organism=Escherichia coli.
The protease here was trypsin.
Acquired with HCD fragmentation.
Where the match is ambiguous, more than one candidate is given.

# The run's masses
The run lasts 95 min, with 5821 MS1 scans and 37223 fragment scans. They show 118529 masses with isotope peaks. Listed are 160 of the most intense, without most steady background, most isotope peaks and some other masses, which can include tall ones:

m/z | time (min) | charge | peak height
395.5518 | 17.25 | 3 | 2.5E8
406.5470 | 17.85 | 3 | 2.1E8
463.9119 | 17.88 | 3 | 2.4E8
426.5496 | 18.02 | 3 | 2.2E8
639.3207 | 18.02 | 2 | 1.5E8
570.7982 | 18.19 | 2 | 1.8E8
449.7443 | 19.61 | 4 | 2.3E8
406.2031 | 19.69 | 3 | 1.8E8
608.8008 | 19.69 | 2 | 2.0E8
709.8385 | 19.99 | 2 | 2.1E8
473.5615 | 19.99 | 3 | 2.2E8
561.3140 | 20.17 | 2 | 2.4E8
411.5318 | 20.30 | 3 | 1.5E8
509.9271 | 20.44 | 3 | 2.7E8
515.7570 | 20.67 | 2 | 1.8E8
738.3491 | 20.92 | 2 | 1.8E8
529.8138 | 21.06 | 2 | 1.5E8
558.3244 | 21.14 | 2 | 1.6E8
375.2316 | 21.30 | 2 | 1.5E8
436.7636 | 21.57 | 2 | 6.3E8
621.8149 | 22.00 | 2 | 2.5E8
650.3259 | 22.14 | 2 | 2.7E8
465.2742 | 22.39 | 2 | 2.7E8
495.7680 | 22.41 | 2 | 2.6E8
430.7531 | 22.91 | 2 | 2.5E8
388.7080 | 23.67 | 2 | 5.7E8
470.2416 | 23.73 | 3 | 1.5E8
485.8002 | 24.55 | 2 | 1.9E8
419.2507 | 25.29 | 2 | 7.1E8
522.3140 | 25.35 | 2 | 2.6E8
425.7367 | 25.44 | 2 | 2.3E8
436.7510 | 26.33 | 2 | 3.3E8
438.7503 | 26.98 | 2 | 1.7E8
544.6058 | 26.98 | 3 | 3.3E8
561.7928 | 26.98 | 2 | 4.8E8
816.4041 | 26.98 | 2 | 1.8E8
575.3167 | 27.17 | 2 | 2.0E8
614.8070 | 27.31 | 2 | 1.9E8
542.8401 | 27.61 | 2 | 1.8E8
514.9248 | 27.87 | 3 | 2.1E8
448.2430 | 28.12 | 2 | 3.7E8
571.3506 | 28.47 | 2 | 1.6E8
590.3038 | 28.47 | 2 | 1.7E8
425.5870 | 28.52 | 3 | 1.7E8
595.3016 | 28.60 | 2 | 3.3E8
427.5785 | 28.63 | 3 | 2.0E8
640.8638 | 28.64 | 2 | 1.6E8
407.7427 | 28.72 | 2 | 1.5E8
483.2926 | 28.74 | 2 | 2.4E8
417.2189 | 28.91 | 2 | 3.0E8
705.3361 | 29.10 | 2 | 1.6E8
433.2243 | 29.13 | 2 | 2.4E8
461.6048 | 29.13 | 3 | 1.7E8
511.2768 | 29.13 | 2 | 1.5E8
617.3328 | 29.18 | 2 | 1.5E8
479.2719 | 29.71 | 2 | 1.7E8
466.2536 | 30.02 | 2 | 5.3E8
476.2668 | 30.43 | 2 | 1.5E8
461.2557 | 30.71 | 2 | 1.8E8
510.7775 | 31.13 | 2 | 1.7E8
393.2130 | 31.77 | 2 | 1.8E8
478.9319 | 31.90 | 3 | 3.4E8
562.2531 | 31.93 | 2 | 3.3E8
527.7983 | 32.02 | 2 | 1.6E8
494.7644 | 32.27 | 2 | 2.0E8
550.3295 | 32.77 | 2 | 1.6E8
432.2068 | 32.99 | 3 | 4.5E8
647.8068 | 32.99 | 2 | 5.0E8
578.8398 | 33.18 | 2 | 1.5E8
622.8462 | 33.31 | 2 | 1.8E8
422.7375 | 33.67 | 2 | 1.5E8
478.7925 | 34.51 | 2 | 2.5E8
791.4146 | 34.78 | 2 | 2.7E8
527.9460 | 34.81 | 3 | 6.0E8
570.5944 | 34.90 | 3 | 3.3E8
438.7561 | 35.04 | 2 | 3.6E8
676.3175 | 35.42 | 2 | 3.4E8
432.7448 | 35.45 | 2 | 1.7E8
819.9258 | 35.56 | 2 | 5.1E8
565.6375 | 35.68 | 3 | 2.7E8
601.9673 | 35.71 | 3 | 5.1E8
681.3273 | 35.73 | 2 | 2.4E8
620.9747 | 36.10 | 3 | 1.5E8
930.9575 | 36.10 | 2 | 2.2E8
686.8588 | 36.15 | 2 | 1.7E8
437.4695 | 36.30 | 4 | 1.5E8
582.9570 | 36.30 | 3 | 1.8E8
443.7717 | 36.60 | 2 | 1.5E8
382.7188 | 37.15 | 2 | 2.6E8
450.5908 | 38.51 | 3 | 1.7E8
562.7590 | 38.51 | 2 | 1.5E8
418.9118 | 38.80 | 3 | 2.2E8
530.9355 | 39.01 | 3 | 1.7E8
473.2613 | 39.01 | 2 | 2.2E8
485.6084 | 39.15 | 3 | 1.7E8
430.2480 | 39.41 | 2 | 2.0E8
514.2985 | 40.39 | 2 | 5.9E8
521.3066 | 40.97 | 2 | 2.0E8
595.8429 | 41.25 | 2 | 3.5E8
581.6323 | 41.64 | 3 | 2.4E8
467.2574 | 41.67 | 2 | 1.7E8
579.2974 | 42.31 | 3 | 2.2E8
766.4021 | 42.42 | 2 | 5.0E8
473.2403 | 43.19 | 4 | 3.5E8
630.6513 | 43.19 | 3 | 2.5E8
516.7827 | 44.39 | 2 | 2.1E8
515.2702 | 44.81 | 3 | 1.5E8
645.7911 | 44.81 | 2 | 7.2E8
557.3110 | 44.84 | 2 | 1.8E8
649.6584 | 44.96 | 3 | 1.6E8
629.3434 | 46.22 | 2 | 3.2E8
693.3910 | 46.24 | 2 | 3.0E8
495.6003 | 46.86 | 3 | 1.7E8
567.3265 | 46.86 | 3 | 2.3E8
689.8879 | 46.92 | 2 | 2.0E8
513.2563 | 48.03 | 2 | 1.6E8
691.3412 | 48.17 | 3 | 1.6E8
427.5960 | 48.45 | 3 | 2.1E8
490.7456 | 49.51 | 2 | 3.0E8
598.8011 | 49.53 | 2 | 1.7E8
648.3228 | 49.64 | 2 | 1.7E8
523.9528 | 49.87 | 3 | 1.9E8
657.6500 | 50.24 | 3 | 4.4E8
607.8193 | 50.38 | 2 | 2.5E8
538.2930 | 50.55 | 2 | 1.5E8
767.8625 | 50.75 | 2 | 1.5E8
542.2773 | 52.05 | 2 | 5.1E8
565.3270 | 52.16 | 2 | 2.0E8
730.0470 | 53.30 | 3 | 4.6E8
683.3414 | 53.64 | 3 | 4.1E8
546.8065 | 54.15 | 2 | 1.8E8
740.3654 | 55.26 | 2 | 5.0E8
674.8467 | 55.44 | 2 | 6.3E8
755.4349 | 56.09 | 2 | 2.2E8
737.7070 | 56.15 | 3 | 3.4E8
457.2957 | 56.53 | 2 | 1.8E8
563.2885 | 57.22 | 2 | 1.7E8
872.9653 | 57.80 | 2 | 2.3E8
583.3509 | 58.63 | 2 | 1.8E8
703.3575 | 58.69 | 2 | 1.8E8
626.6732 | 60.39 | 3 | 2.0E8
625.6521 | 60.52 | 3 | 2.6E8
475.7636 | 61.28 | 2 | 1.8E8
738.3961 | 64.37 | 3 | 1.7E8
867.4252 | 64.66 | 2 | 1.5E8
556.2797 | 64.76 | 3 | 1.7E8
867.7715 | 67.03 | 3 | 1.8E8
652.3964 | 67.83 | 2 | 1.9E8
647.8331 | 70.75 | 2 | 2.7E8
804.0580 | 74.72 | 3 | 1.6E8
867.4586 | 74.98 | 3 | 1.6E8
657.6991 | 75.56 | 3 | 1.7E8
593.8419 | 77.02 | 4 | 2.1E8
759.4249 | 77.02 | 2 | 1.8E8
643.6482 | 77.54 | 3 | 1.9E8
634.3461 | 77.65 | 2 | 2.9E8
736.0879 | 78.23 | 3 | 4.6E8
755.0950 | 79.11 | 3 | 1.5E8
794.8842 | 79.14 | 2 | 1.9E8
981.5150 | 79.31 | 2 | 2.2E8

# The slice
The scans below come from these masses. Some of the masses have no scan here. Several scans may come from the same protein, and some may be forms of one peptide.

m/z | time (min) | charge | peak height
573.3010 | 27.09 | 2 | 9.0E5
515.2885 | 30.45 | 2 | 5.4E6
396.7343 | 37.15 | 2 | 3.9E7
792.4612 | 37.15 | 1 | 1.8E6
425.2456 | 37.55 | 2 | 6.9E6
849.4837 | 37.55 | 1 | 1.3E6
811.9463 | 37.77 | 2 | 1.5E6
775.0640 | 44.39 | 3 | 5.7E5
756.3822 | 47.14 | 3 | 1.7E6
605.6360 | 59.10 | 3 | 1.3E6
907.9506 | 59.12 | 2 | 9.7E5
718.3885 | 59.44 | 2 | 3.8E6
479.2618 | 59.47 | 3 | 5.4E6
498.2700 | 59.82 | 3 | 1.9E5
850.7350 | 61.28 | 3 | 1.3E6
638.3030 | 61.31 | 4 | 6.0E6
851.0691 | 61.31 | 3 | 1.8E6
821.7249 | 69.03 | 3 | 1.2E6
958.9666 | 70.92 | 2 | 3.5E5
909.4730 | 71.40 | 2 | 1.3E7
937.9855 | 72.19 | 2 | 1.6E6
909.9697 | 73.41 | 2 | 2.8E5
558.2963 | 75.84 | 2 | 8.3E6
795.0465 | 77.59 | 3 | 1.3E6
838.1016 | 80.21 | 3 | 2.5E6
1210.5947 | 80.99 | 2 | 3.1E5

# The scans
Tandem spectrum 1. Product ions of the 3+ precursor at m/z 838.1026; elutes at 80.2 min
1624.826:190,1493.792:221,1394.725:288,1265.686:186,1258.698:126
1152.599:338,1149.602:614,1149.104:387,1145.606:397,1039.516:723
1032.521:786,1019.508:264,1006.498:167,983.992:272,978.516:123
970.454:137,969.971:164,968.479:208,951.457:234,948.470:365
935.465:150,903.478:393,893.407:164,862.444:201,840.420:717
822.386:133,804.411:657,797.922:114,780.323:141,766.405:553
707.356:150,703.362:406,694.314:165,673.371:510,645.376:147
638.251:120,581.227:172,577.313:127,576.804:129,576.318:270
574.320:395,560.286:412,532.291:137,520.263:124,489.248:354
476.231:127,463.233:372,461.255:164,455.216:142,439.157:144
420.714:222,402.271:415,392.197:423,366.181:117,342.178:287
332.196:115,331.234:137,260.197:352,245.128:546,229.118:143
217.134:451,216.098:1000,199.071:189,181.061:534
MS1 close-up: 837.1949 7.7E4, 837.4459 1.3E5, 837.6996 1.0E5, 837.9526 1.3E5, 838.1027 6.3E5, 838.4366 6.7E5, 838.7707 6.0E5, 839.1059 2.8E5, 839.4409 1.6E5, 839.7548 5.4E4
First choice: SQPPFFALMVELLAQHEGDAALK - 99%
What each peak is:
216.098,b2
1039.516,y10
840.420,y8
804.411,y15-NH3²⁺
1149.602,y21²⁺+i
766.405,y21³⁺
245.128,int PF
673.371,int PPFFAL
217.134,int PF-CO
392.197,b4-H2O
402.271,y4
560.286,int PPFFA
703.362,y7
574.320,y6
1149.104,y21²⁺
463.233,int PFFA
489.248,int PPFF
260.197,y2
1152.599,y11
1394.725,y13
342.178,int PPF
576.318,int PFFAL
1019.508,b9
951.457,y9-NH3
420.714,y8²⁺
1493.792,y14
968.479,y9
1624.826,y15
199.071,b2-NH3
1265.686,y12
707.356,int PFFALM
439.157,int HEGD
229.118,int VE
331.234,y3
576.804,y11²⁺
476.231,y9-NH3²⁺
520.263,y10²⁺
978.516,y18²⁺
366.181,int FFA
332.196,int FAL

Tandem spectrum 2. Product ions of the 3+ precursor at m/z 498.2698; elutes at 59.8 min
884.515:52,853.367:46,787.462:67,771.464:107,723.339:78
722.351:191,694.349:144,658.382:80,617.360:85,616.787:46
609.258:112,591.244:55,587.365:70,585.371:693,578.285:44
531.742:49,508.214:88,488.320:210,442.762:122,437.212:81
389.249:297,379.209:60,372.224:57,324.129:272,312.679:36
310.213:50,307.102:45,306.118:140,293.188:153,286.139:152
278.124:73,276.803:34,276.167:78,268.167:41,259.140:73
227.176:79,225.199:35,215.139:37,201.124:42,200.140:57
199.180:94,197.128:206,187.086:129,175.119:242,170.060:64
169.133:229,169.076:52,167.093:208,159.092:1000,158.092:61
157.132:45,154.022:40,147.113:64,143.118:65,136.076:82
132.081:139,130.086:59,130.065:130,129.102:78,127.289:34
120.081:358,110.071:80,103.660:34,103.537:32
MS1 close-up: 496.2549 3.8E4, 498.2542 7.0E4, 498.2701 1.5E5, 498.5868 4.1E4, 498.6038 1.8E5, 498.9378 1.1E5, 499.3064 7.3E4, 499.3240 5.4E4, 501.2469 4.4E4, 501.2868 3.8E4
First choice: [Carbamidomethyl]-EHIDGLWPVLTR - 60%; alternatively EH[Carbamidomethyl]IDGLWPVLTR - 15%
The fragments leave the site open.
What each peak is (top candidate):
159.092,W immonium
585.371,y5
389.249,y3
324.129,b2
175.119,y1
169.133,int PV-CO
488.320,y4
197.128,int PV
722.351,b6
293.188,y5²⁺
286.139,int IDG
694.349,a6
306.118,b2-H2O
609.258,b5
771.464,y6
437.212,b3
110.071,H immonium
276.167,y2
259.140,y2-NH3
158.092,y1-NH3
372.224,y3-NH3
591.244,b5-H2O
310.213,int PVL
215.139,int LT

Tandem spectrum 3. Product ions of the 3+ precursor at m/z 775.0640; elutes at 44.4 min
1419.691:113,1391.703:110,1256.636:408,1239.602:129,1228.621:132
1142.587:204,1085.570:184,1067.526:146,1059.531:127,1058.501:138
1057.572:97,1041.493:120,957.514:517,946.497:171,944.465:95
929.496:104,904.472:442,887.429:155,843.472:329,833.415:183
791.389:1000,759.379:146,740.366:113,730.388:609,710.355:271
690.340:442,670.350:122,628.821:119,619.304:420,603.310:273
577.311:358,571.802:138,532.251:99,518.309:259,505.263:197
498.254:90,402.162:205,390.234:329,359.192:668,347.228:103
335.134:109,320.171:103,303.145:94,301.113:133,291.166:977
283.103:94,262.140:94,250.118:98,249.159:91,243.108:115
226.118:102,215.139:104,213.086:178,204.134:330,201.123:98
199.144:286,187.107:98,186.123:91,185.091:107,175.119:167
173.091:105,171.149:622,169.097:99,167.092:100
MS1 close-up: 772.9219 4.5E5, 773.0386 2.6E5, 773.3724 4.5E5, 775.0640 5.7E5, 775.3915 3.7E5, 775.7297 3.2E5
First choice: no confident match

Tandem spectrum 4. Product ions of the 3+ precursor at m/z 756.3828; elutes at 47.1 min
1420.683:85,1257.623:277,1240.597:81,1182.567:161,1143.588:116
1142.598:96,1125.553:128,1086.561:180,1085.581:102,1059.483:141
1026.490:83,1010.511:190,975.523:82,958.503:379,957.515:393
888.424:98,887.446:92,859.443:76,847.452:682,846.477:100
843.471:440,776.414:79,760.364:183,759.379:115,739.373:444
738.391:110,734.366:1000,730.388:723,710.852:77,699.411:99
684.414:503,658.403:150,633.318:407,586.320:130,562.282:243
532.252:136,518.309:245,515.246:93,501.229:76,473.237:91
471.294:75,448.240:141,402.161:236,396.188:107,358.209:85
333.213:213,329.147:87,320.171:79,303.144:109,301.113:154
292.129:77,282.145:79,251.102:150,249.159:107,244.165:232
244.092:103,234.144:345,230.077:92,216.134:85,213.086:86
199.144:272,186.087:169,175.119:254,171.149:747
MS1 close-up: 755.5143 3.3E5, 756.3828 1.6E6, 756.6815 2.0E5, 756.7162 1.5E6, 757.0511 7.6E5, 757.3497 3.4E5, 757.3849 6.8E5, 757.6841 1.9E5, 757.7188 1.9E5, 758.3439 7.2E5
First choice: VVYRPDINQGN[Deamidated]YLTANDVSK - 90%
What each peak is:
734.366,y7
171.149,a2
730.388,b6
847.452,y8
843.471,b7
633.318,y6
957.515,b8
234.144,y2
1257.623,b11
199.144,b2
518.309,b4
562.282,y5
402.161,int TAND
333.213,y3
1010.511,y9
186.087,int QG
1182.567,y11
301.113,int QGN[Deamidated]
448.240,y4
532.252,int YRPD
1085.581,b9
1142.598,b10
230.077,int ND
329.147,int NDV
213.086,int PD
1420.683,b12
216.134,y2-H2O
1026.490,y18-NH3²⁺
1240.597,b11-NH3
320.171,int YR
710.852,b12²⁺

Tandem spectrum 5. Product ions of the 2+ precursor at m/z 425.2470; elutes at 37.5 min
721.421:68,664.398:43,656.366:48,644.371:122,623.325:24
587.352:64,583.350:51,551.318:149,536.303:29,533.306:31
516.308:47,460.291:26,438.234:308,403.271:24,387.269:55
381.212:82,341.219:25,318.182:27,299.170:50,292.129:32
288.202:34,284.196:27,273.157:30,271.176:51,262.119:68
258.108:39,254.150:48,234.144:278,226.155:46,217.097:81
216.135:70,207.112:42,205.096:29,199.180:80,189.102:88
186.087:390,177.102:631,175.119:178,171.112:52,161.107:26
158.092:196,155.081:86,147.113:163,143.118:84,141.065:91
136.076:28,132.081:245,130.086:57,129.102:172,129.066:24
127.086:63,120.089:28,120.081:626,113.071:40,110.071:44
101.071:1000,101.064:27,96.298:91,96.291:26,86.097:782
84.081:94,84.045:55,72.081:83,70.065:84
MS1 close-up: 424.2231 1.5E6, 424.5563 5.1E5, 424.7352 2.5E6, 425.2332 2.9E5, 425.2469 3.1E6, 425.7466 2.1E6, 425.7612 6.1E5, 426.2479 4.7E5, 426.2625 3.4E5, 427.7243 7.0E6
First choice: [Carbamidomethyl]-AGLIGFSK - 90%
What each peak is:
101.071,a1
86.097,L/I immonium
177.102,int GF-CO
120.081,F immonium
186.087,b2
438.234,y4
234.144,y2
158.092,a2
129.102,y1-H2O
147.113,y1
551.318,y5
84.081,K-NH3 immonium
143.118,int GL-CO
381.212,y3
216.135,y2-H2O
721.421,y7
130.086,y1-NH3
171.112,int GL
271.176,a3
299.170,b3
664.398,y6
292.129,int GFS
533.306,y5-H2O
205.096,int GF
284.196,int GLI
318.182,int IGF
341.219,int GLIG
129.066,b1

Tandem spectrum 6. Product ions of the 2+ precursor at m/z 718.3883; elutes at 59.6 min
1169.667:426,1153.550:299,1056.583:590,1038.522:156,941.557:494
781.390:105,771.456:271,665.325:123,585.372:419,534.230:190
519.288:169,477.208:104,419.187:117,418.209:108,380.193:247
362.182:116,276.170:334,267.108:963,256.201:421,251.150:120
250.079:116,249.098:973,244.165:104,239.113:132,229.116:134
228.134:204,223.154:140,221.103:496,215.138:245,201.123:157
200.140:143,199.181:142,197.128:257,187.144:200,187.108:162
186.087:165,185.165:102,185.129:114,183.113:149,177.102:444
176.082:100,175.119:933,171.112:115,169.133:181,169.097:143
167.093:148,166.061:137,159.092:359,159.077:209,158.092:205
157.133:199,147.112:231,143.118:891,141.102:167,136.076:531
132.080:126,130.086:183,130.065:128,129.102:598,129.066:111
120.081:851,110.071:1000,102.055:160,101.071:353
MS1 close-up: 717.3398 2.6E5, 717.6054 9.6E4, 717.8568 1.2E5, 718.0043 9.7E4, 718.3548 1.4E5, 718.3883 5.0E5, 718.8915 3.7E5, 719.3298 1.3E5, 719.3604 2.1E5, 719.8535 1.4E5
First choice: EHIDGLWPVLTR - 99%
What each peak is:
110.071,H immonium
249.098,b2-H2O
267.108,b2
175.119,y1
143.118,int GL-CO
1056.583,y9
941.557,y8
1169.667,y10
585.372,y5
159.092,W immonium
276.170,y2
771.456,y6
197.128,int PV
380.193,b3
215.138,int LT
158.092,y1-NH3
187.144,int LT-CO
534.230,b5-H2O
169.133,int PV-CO
102.055,a1
223.154,int HI-CO
239.113,a2
665.325,b6
251.150,int HI
362.182,b3-H2O
171.112,int GL
477.208,b4-H2O

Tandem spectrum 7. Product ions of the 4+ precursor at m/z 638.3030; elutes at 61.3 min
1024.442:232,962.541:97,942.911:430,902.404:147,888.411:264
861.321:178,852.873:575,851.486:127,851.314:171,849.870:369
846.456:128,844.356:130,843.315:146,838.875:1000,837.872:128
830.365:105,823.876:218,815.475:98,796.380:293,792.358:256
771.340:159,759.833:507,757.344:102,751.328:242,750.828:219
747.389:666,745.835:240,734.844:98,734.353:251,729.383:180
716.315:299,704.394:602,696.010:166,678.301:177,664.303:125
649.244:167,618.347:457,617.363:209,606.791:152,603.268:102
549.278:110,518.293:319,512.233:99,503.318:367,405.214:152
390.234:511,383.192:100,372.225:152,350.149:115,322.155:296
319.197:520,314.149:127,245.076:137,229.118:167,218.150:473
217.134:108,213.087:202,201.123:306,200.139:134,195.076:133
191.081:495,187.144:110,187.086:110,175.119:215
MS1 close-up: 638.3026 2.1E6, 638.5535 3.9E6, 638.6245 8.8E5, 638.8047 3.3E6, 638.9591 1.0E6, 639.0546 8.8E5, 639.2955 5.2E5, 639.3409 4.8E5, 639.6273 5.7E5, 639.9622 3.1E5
First choice: YWDDRDTPRPESWVEDIATAK - 99%
What each peak is:
747.389,y7
852.873,b13²⁺
319.197,y3
390.234,y4
759.833,b12²⁺
218.150,y2
618.347,y6
503.318,y5
201.123,y2-NH3
716.315,b11²⁺
322.155,a2
796.380,y20³⁺
734.353,y19³⁺
751.328,b12-H2O²⁺+i
1024.442,b16²⁺
750.828,b12-H2O²⁺
729.383,y7-H2O
229.118,int VE
696.010,y18³⁺
372.225,y4-H2O
902.404,b14²⁺
245.076,int ED
200.139,y2-H2O
844.356,b13-NH3²⁺
846.456,y8
350.149,b2
603.268,b9²⁺

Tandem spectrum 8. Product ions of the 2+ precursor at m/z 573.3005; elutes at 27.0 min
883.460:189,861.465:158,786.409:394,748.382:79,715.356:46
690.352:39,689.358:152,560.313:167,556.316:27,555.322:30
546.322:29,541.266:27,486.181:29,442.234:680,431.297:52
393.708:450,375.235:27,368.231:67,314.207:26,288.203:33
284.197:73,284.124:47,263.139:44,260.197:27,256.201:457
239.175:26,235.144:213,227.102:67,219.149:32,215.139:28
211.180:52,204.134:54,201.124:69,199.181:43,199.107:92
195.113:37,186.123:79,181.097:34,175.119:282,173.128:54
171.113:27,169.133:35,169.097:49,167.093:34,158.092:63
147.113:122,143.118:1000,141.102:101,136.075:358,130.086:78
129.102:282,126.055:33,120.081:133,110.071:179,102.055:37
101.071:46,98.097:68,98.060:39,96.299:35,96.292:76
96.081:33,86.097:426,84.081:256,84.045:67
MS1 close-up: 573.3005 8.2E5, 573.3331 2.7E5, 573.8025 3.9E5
First choice: YVPPEGQSLR - 99%
What each peak is:
442.234,y8²⁺
393.708,y7²⁺
86.097,L/I immonium
786.409,y7
136.075,Y immonium
175.119,y1
235.144,a2
883.460,y8
560.313,y5
689.358,y6
199.107,int PE-CO
201.124,int SL
227.102,int PE
84.045,E-H2O immonium
158.092,y1-NH3
173.128,int SL-CO
284.124,int PEG
101.071,Q immonium
263.139,b2
102.055,E immonium
195.113,int PP
288.203,y2
375.235,y3

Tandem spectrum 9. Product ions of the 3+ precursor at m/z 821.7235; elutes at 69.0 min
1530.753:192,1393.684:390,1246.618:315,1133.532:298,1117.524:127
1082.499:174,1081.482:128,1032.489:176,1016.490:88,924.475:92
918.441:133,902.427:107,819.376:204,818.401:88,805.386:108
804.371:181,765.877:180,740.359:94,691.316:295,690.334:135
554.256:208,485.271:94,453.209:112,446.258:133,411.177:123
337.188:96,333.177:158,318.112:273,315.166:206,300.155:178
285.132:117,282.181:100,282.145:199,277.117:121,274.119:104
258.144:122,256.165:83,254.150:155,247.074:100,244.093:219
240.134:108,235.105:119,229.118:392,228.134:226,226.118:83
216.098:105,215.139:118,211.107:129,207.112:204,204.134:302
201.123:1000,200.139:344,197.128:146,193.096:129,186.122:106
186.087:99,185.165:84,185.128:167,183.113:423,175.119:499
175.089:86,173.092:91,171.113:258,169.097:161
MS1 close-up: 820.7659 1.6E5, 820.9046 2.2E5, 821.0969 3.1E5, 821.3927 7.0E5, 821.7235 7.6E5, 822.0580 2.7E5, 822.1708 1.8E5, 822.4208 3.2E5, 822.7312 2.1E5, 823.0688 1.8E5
First choice: EVAMDISWHFLTNVQHTYDR selected as M+1 - 99%
What each peak is:
201.123,a2
175.119,y1
229.118,b2
1393.684,y11
200.139,int VQ-CO
1246.618,y10
1133.532,y9
691.316,y5
318.112,int AMD
171.113,int VA
228.134,int VQ
554.256,y4
315.166,int TNV
819.376,y6
282.145,b3-H2O
1530.753,y12
765.877,y12²⁺
300.155,b3
1032.489,y8
197.128,int LT-H2O
918.441,y7
211.107,b2-H2O
1117.524,y18²⁺
411.177,int SWH
215.139,int LT
285.132,int HF
453.209,y3
902.427,y14²⁺
216.098,int TN
274.119,int SW
247.074,int MD
1016.490,y16²⁺

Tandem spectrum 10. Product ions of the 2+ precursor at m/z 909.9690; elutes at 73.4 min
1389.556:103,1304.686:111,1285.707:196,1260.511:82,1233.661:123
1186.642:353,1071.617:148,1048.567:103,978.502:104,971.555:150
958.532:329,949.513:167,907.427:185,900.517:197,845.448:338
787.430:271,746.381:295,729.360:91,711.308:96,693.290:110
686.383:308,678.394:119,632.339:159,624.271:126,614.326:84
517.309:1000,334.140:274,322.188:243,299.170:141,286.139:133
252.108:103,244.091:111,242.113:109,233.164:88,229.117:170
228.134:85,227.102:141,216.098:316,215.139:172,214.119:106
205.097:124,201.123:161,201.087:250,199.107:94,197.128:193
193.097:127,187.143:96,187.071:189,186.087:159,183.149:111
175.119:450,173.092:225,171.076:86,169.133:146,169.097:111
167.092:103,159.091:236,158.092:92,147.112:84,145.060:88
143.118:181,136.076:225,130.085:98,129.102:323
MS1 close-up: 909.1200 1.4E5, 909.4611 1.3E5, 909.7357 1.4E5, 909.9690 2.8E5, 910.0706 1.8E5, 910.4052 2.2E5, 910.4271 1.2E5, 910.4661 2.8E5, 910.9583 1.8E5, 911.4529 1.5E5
First choice: AEFGEVDILVNN[Deamidated]AGITR - 95%
What each peak is:
517.309,y5
175.119,y1
1186.642,y11
845.448,y8
958.532,y9
746.381,y7
334.140,int EFG
201.087,b2
173.092,a2
1285.707,y12
632.339,y6
1071.617,y10
286.139,int GEV
244.091,int N[Deamidated]AG
158.092,y1-NH3
729.360,y7-NH3
614.326,y6-H2O

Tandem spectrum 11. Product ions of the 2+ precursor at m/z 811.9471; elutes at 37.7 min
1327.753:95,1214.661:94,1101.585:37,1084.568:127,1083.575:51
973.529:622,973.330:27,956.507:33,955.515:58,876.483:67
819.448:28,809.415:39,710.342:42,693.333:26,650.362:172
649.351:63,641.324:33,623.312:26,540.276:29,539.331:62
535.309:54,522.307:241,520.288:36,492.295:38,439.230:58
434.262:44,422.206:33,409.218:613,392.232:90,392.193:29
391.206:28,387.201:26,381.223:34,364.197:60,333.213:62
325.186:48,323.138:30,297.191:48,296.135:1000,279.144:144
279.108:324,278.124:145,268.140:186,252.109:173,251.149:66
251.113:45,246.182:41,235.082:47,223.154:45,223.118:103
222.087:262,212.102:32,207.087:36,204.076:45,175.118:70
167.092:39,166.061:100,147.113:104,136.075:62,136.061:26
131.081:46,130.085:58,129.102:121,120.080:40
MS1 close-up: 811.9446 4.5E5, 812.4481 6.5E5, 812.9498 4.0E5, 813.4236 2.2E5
First choice: [Carbamidomethyl]-THLLQPGGLNTTSVK - 60%; alternatively TH[Carbamidomethyl]LLQPGGLNTTSVK - 10%
The fragments leave the site open.
What each peak is (top candidate):
296.135,b2
973.529,y10
409.218,b3
522.307,b4
268.140,a2
650.362,b5
278.124,b2-H2O
1084.568,y11-NH3
129.102,y1-H2O
147.113,y1
1327.753,y13
1214.661,y12
876.483,y9
251.149,int HL
649.351,y6
333.213,y3
439.230,int PGGLN
955.515,y10-H2O
130.085,y1-NH3
535.309,y5
1083.575,y11-H2O
325.186,int PGGL
131.081,a1
223.154,int HL-CO
434.262,y4
246.182,y2
492.295,int HLLQ
1101.585,y11
381.223,a3
956.507,y10-NH3
212.102,int PGG
540.276,int PGGLNT
391.206,b3-H2O
819.448,y8

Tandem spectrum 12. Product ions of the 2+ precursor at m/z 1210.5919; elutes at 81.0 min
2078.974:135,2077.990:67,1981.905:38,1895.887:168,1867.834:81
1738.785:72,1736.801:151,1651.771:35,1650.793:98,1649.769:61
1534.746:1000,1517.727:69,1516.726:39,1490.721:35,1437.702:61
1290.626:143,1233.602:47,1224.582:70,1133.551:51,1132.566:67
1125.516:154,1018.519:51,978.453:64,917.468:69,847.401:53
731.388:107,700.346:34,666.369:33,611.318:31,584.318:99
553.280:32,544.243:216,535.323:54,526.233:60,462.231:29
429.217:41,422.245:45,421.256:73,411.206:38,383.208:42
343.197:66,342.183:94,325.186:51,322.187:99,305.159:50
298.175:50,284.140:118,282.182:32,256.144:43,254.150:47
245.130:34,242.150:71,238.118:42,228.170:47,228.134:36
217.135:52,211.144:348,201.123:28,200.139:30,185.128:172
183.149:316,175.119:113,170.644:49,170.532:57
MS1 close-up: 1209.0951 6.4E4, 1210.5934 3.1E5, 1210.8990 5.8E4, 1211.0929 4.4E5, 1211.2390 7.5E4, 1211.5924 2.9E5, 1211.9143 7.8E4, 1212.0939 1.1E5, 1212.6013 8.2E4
First choice: ALGTPLMSDPFGTNTWFYVFR - 99%
What each peak is:
1534.746,y12
211.144,int PL
183.149,int PL-CO
544.243,int PLMSD
185.128,b2
1736.801,y14
1290.626,y10
175.119,y1
731.388,y5
322.187,y2
584.318,y4
342.183,int PLM
1867.834,y15
421.256,y3
242.150,b3
917.468,y6
1517.727,y12-NH3
1132.566,y8
2077.990,y17
343.197,b4
1649.769,y13
1437.702,y11
535.323,b6-H2O
217.135,int LM-CO
325.186,b4-H2O
1018.519,y7
305.159,y2-NH3
1233.602,y9
422.245,b5-H2O
429.217,int PLMS
1516.726,y12-H2O
1981.905,b18-H2O
245.130,int LM
666.369,b7-H2O

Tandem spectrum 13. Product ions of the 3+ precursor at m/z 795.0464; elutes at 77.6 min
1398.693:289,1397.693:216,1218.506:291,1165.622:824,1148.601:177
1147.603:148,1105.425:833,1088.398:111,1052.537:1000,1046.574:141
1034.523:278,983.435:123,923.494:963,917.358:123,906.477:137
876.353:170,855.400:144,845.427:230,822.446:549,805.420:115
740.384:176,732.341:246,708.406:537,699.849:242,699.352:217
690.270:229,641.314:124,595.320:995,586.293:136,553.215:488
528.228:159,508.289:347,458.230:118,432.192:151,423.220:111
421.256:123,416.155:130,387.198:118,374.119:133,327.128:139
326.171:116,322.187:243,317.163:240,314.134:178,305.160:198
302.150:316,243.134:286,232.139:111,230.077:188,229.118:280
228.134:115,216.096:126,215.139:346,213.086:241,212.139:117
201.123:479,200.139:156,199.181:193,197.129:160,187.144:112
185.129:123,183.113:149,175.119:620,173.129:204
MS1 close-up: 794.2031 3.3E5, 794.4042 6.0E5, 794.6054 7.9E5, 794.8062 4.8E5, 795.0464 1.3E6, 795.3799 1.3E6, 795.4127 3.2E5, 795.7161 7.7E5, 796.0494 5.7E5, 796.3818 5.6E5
First choice: [Carbamidomethyl]-MKDEEWNDIIETNLSSVFR - 65%; alternatively MK[Carbamidomethyl]DEEWNDIIETNLSSVFR - 10%
The fragments leave the site open.
What each peak is (top candidate):
1052.537,y9
595.320,y5
923.494,y8
1105.425,b8
1165.622,y10
175.119,y1
822.446,y7
708.406,y6
553.215,b8²⁺
201.123,int LS
508.289,y4
215.139,int IE-CO
1218.506,b9
243.134,int IE
229.118,int DI
1034.523,y9-H2O
322.187,y2
317.163,b2
690.270,b5
173.129,int LS-CO
305.160,y2-NH3
230.077,int ND
1148.601,y10-NH3
876.353,b6
200.139,int NL-CO
432.192,b3
183.113,int LS-H2O
1147.603,y10-H2O
906.477,y8-NH3
374.119,int DEE
416.155,int WND
216.096,int TN
421.256,y3
228.134,int NL
805.420,y7-NH3
1088.398,b8-NH3

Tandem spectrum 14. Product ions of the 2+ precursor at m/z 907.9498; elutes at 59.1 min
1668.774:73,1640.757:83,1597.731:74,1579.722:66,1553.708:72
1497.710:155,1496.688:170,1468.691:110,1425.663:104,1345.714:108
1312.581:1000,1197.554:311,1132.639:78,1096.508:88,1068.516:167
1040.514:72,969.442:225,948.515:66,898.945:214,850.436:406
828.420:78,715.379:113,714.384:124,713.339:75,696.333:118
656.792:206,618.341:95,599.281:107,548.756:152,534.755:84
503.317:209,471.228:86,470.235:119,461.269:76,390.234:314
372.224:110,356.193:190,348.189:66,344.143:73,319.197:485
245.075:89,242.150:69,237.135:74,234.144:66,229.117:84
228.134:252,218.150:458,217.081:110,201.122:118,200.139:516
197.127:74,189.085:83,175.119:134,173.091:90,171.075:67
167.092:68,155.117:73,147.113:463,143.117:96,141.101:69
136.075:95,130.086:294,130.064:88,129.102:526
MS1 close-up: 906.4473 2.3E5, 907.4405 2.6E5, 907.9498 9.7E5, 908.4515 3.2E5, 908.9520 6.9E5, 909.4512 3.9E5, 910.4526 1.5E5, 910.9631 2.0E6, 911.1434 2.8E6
Against scan 7, this peptide measures about 735.30 Da lighter. The peaks in common include scan 7's y2, y3, y4, y5 and y6. Moved by the same mass, divided by the ion's charge: scan 7's b14²⁺ to 534.755 (b9²⁺ here), b16²⁺ to 656.792 (b11²⁺ here).
First choice: DTPRPESWVEDIATAK - 99%
What each peak is:
1312.581,b11
129.102,y1-H2O
200.139,y2-H2O
319.197,y3
147.113,y1
218.150,y2
850.436,y15²⁺
390.234,y4
1197.554,b10
130.086,y1-NH3
969.442,b8
898.945,precursor-H2O²⁺
503.317,y5
656.792,b11²⁺
1496.688,b13
1068.516,b9
470.235,b4
201.122,y2-NH3
696.333,b6
217.081,b2
372.224,y4-H2O
599.281,b10²⁺
1425.663,b12
618.341,y6
173.091,int AT
245.075,int ED
534.755,b9²⁺
229.117,int VE
189.085,a2
713.339,b12²⁺
1597.731,b14
1668.774,b15
344.143,int VED
1040.514,a9
1579.722,b14-H2O

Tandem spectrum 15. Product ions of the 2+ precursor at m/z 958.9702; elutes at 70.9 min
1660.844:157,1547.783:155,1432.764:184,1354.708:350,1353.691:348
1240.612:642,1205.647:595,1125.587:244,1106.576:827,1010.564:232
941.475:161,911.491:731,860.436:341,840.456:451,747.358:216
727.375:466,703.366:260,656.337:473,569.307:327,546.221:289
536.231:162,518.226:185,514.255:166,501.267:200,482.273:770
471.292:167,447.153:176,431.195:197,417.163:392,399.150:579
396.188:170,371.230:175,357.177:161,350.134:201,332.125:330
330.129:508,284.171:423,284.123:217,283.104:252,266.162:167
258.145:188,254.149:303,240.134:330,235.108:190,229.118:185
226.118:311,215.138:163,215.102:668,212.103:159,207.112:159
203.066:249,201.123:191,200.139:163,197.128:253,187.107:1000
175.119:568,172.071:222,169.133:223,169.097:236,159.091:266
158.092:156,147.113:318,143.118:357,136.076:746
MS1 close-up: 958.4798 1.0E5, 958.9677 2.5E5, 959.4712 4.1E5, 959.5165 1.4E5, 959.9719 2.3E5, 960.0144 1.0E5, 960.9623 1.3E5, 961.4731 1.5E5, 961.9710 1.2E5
First choice: DVDSFIDDVALASSPTHK - 99%
What each peak is:
187.107,a2
482.273,y4
911.491,y9
215.102,b2
1240.612,y12
399.150,b4-H2O
330.129,b3
656.337,y6
727.375,y7
840.456,y8
284.171,y2
417.163,b4
1353.691,y13
332.125,int DSF-H2O
569.307,y5
147.113,y1
546.221,b5-H2O
203.066,int DS
1125.587,y11
1010.564,y10
350.134,int DSF
201.123,int ID-CO
235.108,int SF
229.118,int ID
266.162,y2-H2O
207.112,int SF-CO

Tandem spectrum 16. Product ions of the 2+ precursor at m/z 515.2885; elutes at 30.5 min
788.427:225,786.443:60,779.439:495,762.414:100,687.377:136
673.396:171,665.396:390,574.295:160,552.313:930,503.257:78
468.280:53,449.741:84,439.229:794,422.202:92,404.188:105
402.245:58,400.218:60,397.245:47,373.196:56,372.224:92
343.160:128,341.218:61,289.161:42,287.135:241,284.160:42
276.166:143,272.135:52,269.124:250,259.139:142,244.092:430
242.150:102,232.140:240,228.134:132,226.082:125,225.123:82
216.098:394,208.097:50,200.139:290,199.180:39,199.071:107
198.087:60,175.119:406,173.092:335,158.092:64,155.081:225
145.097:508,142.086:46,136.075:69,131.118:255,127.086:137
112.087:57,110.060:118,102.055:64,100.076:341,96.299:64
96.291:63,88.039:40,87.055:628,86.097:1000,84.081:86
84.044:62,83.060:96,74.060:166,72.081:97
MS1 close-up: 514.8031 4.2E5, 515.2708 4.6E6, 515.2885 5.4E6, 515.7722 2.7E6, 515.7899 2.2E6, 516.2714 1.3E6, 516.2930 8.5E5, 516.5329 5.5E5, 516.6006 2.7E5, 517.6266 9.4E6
First choice: LQDGTLLNR - 99%
What each peak is:
86.097,L/I immonium
87.055,N immonium
175.119,y1
788.427,y7
673.396,y6
74.060,T immonium
242.150,b2
449.741,y8-H2O²⁺
225.123,b2-NH3
158.092,y1-NH3
84.044,Q-NH3 immonium
402.245,y3
112.087,R-NH3 immonium
272.135,y2-NH3
289.161,y2
88.039,D immonium

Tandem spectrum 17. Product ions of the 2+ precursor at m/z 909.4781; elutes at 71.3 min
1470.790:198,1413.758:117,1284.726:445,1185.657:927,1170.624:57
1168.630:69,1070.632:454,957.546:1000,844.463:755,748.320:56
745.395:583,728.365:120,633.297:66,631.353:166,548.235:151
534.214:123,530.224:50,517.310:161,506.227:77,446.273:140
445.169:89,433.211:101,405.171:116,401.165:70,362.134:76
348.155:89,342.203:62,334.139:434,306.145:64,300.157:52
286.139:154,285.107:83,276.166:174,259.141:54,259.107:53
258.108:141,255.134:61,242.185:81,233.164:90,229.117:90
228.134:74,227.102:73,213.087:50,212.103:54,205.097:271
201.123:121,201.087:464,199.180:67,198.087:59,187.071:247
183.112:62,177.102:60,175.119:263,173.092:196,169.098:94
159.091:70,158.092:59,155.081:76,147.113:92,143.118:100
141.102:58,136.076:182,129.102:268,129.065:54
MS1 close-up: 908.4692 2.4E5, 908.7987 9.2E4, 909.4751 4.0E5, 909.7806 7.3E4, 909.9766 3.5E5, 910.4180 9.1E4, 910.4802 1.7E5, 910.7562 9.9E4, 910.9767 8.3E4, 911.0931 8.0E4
Against scan 10, this peptide measures about 0.98 Da lighter. Recurring here: that scan's b2, y1 and y5. Shifted by that mass: that scan's y6 to 631.353, y7 to 745.395, y8 to 844.463, y9 to 957.546, y10 to 1070.632.
First choice: AEFGEVDILVNNAGITR - 99%
What each peak is:
957.546,y9
1185.657,y11
844.463,y8
745.395,y7
201.087,b2
1070.632,y10
1284.726,y12
334.139,int EFG
205.097,int FG
175.119,y1
187.071,int GE
1470.790,y14
173.092,a2
276.166,y2
631.353,y6
517.310,y5
286.139,int GEV
446.273,y4
534.214,b5
201.123,int EV-CO
728.365,y7-NH3
1413.758,y13
433.211,int FGEV
229.117,int EV
348.155,b3
506.227,a5
401.165,int GEVD
1168.630,y11-NH3
342.203,int DIL
177.102,int FG-CO
158.092,y1-NH3
748.320,b7
129.065,int AG
259.141,y2-NH3

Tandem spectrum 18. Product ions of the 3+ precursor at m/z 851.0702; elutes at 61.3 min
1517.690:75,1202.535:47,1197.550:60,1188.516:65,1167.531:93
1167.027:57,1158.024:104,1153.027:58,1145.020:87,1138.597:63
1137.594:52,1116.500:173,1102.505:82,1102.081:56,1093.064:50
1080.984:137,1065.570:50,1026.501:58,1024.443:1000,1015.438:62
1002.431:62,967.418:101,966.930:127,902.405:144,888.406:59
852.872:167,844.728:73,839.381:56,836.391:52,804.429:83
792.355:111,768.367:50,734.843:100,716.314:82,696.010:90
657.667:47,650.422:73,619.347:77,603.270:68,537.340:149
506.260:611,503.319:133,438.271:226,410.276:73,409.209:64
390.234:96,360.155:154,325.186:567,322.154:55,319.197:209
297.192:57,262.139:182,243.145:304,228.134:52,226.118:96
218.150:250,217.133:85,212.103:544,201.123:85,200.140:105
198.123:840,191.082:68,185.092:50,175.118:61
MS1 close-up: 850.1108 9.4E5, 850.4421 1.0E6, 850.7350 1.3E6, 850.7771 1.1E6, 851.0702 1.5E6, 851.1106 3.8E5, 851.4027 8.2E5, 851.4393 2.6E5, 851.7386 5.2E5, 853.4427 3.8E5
First choice: YWDDRDTPRPESWVEDIATAK selected as M+1 - 99%
What each peak is:
1024.443,b16²⁺
218.150,y2
319.197,y3
1116.500,b18²⁺
852.872,b13²⁺
902.405,b14²⁺
1080.984,b17²⁺
503.319,y5
966.930,b15²⁺
200.140,y2-H2O
1158.024,b19-H2O²⁺
390.234,y4
1167.531,b19²⁺+i
696.010,y18³⁺
201.123,y2-NH3
716.314,b11²⁺
844.728,precursor-H2O³⁺
603.270,b9²⁺
1188.516,b9-NH3
1015.438,b16-H2O²⁺
1167.027,b19²⁺
322.154,a2
1202.535,b20²⁺

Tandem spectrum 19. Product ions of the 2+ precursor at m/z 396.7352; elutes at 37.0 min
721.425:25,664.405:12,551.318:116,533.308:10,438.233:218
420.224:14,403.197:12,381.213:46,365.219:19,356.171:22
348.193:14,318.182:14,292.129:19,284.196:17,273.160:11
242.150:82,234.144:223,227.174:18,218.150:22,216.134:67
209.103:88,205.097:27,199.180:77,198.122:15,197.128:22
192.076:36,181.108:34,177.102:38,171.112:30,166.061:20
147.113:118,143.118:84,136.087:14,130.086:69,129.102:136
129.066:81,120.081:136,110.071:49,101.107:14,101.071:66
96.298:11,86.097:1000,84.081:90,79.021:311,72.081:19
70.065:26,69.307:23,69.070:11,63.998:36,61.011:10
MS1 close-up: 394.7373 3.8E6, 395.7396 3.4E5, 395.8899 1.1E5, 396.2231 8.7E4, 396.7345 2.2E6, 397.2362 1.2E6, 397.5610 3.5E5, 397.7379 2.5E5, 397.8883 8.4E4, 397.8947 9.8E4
Compared with scan 5, the neutral mass is about 57.02 Da lighter. Recurring here: that scan's y1, y2, y3, y4, y5, y6 and y7. Shifted by that mass: scan 5's b2 to 129.066, b3 to 242.150.
First choice: AGLIGFSK - 99%
What each peak is:
86.097,L/I immonium
234.144,y2
438.233,y4
129.102,y1-H2O
120.081,F immonium
147.113,y1
551.318,y5
84.081,K-NH3 immonium
143.118,int GL-CO
242.150,b3
129.066,b2
199.180,int LI-CO
130.086,y1-NH3
216.134,y2-H2O
101.071,a2
381.213,y3
177.102,int GF-CO
171.112,int GL
205.097,int GF
721.425,y7
292.129,int GFS
227.174,int LI
284.196,int GLI
318.182,int IGF
101.107,K immonium
420.224,y4-H2O
664.405,y6
533.308,y5-H2O

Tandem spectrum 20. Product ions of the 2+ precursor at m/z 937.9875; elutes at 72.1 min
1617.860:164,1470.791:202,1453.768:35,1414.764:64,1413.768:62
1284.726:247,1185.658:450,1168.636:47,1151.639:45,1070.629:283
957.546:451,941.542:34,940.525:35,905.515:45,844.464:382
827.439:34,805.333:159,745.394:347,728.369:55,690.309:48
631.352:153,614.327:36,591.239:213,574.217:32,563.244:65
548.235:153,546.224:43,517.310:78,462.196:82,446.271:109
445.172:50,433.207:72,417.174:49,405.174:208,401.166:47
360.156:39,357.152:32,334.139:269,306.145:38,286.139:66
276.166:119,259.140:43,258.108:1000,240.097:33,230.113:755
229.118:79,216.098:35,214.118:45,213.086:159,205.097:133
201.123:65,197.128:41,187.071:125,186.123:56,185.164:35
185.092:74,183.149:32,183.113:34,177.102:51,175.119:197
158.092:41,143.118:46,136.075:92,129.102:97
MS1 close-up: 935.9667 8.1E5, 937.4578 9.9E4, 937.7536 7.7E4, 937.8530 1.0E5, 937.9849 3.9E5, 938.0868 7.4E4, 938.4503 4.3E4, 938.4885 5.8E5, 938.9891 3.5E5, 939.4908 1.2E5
Against scan 17, this peptide measures about 57.02 Da heavier. The peaks in common include scan 17's y7, y8, y9, y10, y11, y12, y13 and y14. Shifted by that mass: that scan's b2 to 258.108, b3 to 405.174, b5 to 591.239, b7 to 805.333.
First choice: [Carbamidomethyl]-AEFGEVDILVNNAGITR - 70%
What each peak is:
258.108,b2
230.113,a2
957.546,y9
1185.658,y11
844.464,y8
745.394,y7
1070.629,y10
334.139,int EFG
1284.726,y12
591.239,b5
405.174,b3
1470.791,y14
175.119,y1
1617.860,y15
805.333,b7
631.352,y6
205.097,int FG
187.071,int GE
276.166,y2
446.271,y4
462.196,b4
229.118,int EV
517.310,y5
433.207,int FGEV
286.139,int GEV
563.244,a5
201.123,int EV-CO
1414.764,y13+i
1413.768,y13
186.123,int VN-CO
728.369,y7-NH3
177.102,int FG-CO
690.309,b6
401.166,int GEVD
1168.636,y11-NH3
214.118,int VN
259.140,y2-NH3
158.092,y1-NH3
614.327,y6-NH3
940.525,y9-NH3
1453.768,y14-NH3
827.439,y8-NH3
240.097,b2-H2O
357.152,int NNAG

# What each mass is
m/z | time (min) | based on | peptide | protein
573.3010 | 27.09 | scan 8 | YVPPEGQSLR | treA
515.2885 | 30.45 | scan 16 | LQDGTLLNR | treA
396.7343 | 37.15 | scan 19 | AGLIGFSK | fabG
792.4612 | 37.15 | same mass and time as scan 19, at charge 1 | AGLIGFSK | fabG
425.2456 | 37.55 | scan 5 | [Carbamidomethyl]-AGLIGFSK | fabG
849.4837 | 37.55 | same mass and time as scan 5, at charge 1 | [Carbamidomethyl]-AGLIGFSK | fabG
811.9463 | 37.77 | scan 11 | [Carbamidomethyl]-THLLQPGGLNTTSVK (uncertain) | treA, if the peptide is right
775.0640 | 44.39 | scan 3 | unknown | -
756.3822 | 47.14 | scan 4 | VVYRPDINQGN[Deamidated]YLTANDVSK | bamE
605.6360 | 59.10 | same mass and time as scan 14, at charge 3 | DTPRPESWVEDIATAK | treA
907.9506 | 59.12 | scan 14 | DTPRPESWVEDIATAK | treA
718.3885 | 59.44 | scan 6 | EHIDGLWPVLTR | treA
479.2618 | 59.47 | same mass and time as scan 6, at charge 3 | EHIDGLWPVLTR | treA
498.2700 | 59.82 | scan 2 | [Carbamidomethyl]-EHIDGLWPVLTR (uncertain) | treA, if the peptide is right
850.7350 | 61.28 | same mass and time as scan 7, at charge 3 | YWDDRDTPRPESWVEDIATAK | treA
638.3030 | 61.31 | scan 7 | YWDDRDTPRPESWVEDIATAK | treA
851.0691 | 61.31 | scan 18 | YWDDRDTPRPESWVEDIATAK selected as M+1 | treA
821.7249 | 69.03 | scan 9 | EVAMDISWHFLTNVQHTYDR selected as M+1 | treA
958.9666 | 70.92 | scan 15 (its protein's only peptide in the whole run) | DVDSFIDDVALASSPTHK | yegU (rests on one peptide)
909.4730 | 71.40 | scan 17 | AEFGEVDILVNNAGITR | fabG
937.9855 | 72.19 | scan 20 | [Carbamidomethyl]-AEFGEVDILVNNAGITR (uncertain) | fabG, if the peptide is right
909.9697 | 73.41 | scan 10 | AEFGEVDILVNN[Deamidated]AGITR | fabG
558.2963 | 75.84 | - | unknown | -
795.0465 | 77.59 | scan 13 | [Carbamidomethyl]-MKDEEWNDIIETNLSSVFR (uncertain) | fabG, if the peptide is right
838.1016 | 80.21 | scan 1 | SQPPFFALMVELLAQHEGDAALK | treA
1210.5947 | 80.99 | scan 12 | ALGTPLMSDPFGTNTWFYVFR | bamE

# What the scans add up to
- Scans 1, 6, 7, 8, 9, 14, 16 and 18: 7 peptides of Periplasmic trehalase (treA, P13482). These scans cover residues 107-128, 206-228, 260-289 and 471-490 of its 565 residues. Scans 2 and 11 may belong here too.
- Scans 4 and 12: 2 peptides of Outer membrane protein assembly factor BamE (bamE, P0A937). These scans cover residues 26-45 and 58-78 of its 113 residues.
- Scans 5, 10, 17 and 19: 2 peptides of 3-oxoacyl-[acyl-carrier-protein] reductase FabG (fabG, P0AEK2). These scans cover residues 75-91 and 156-163 of its 244 residues. Scans 13 and 20 may belong here too.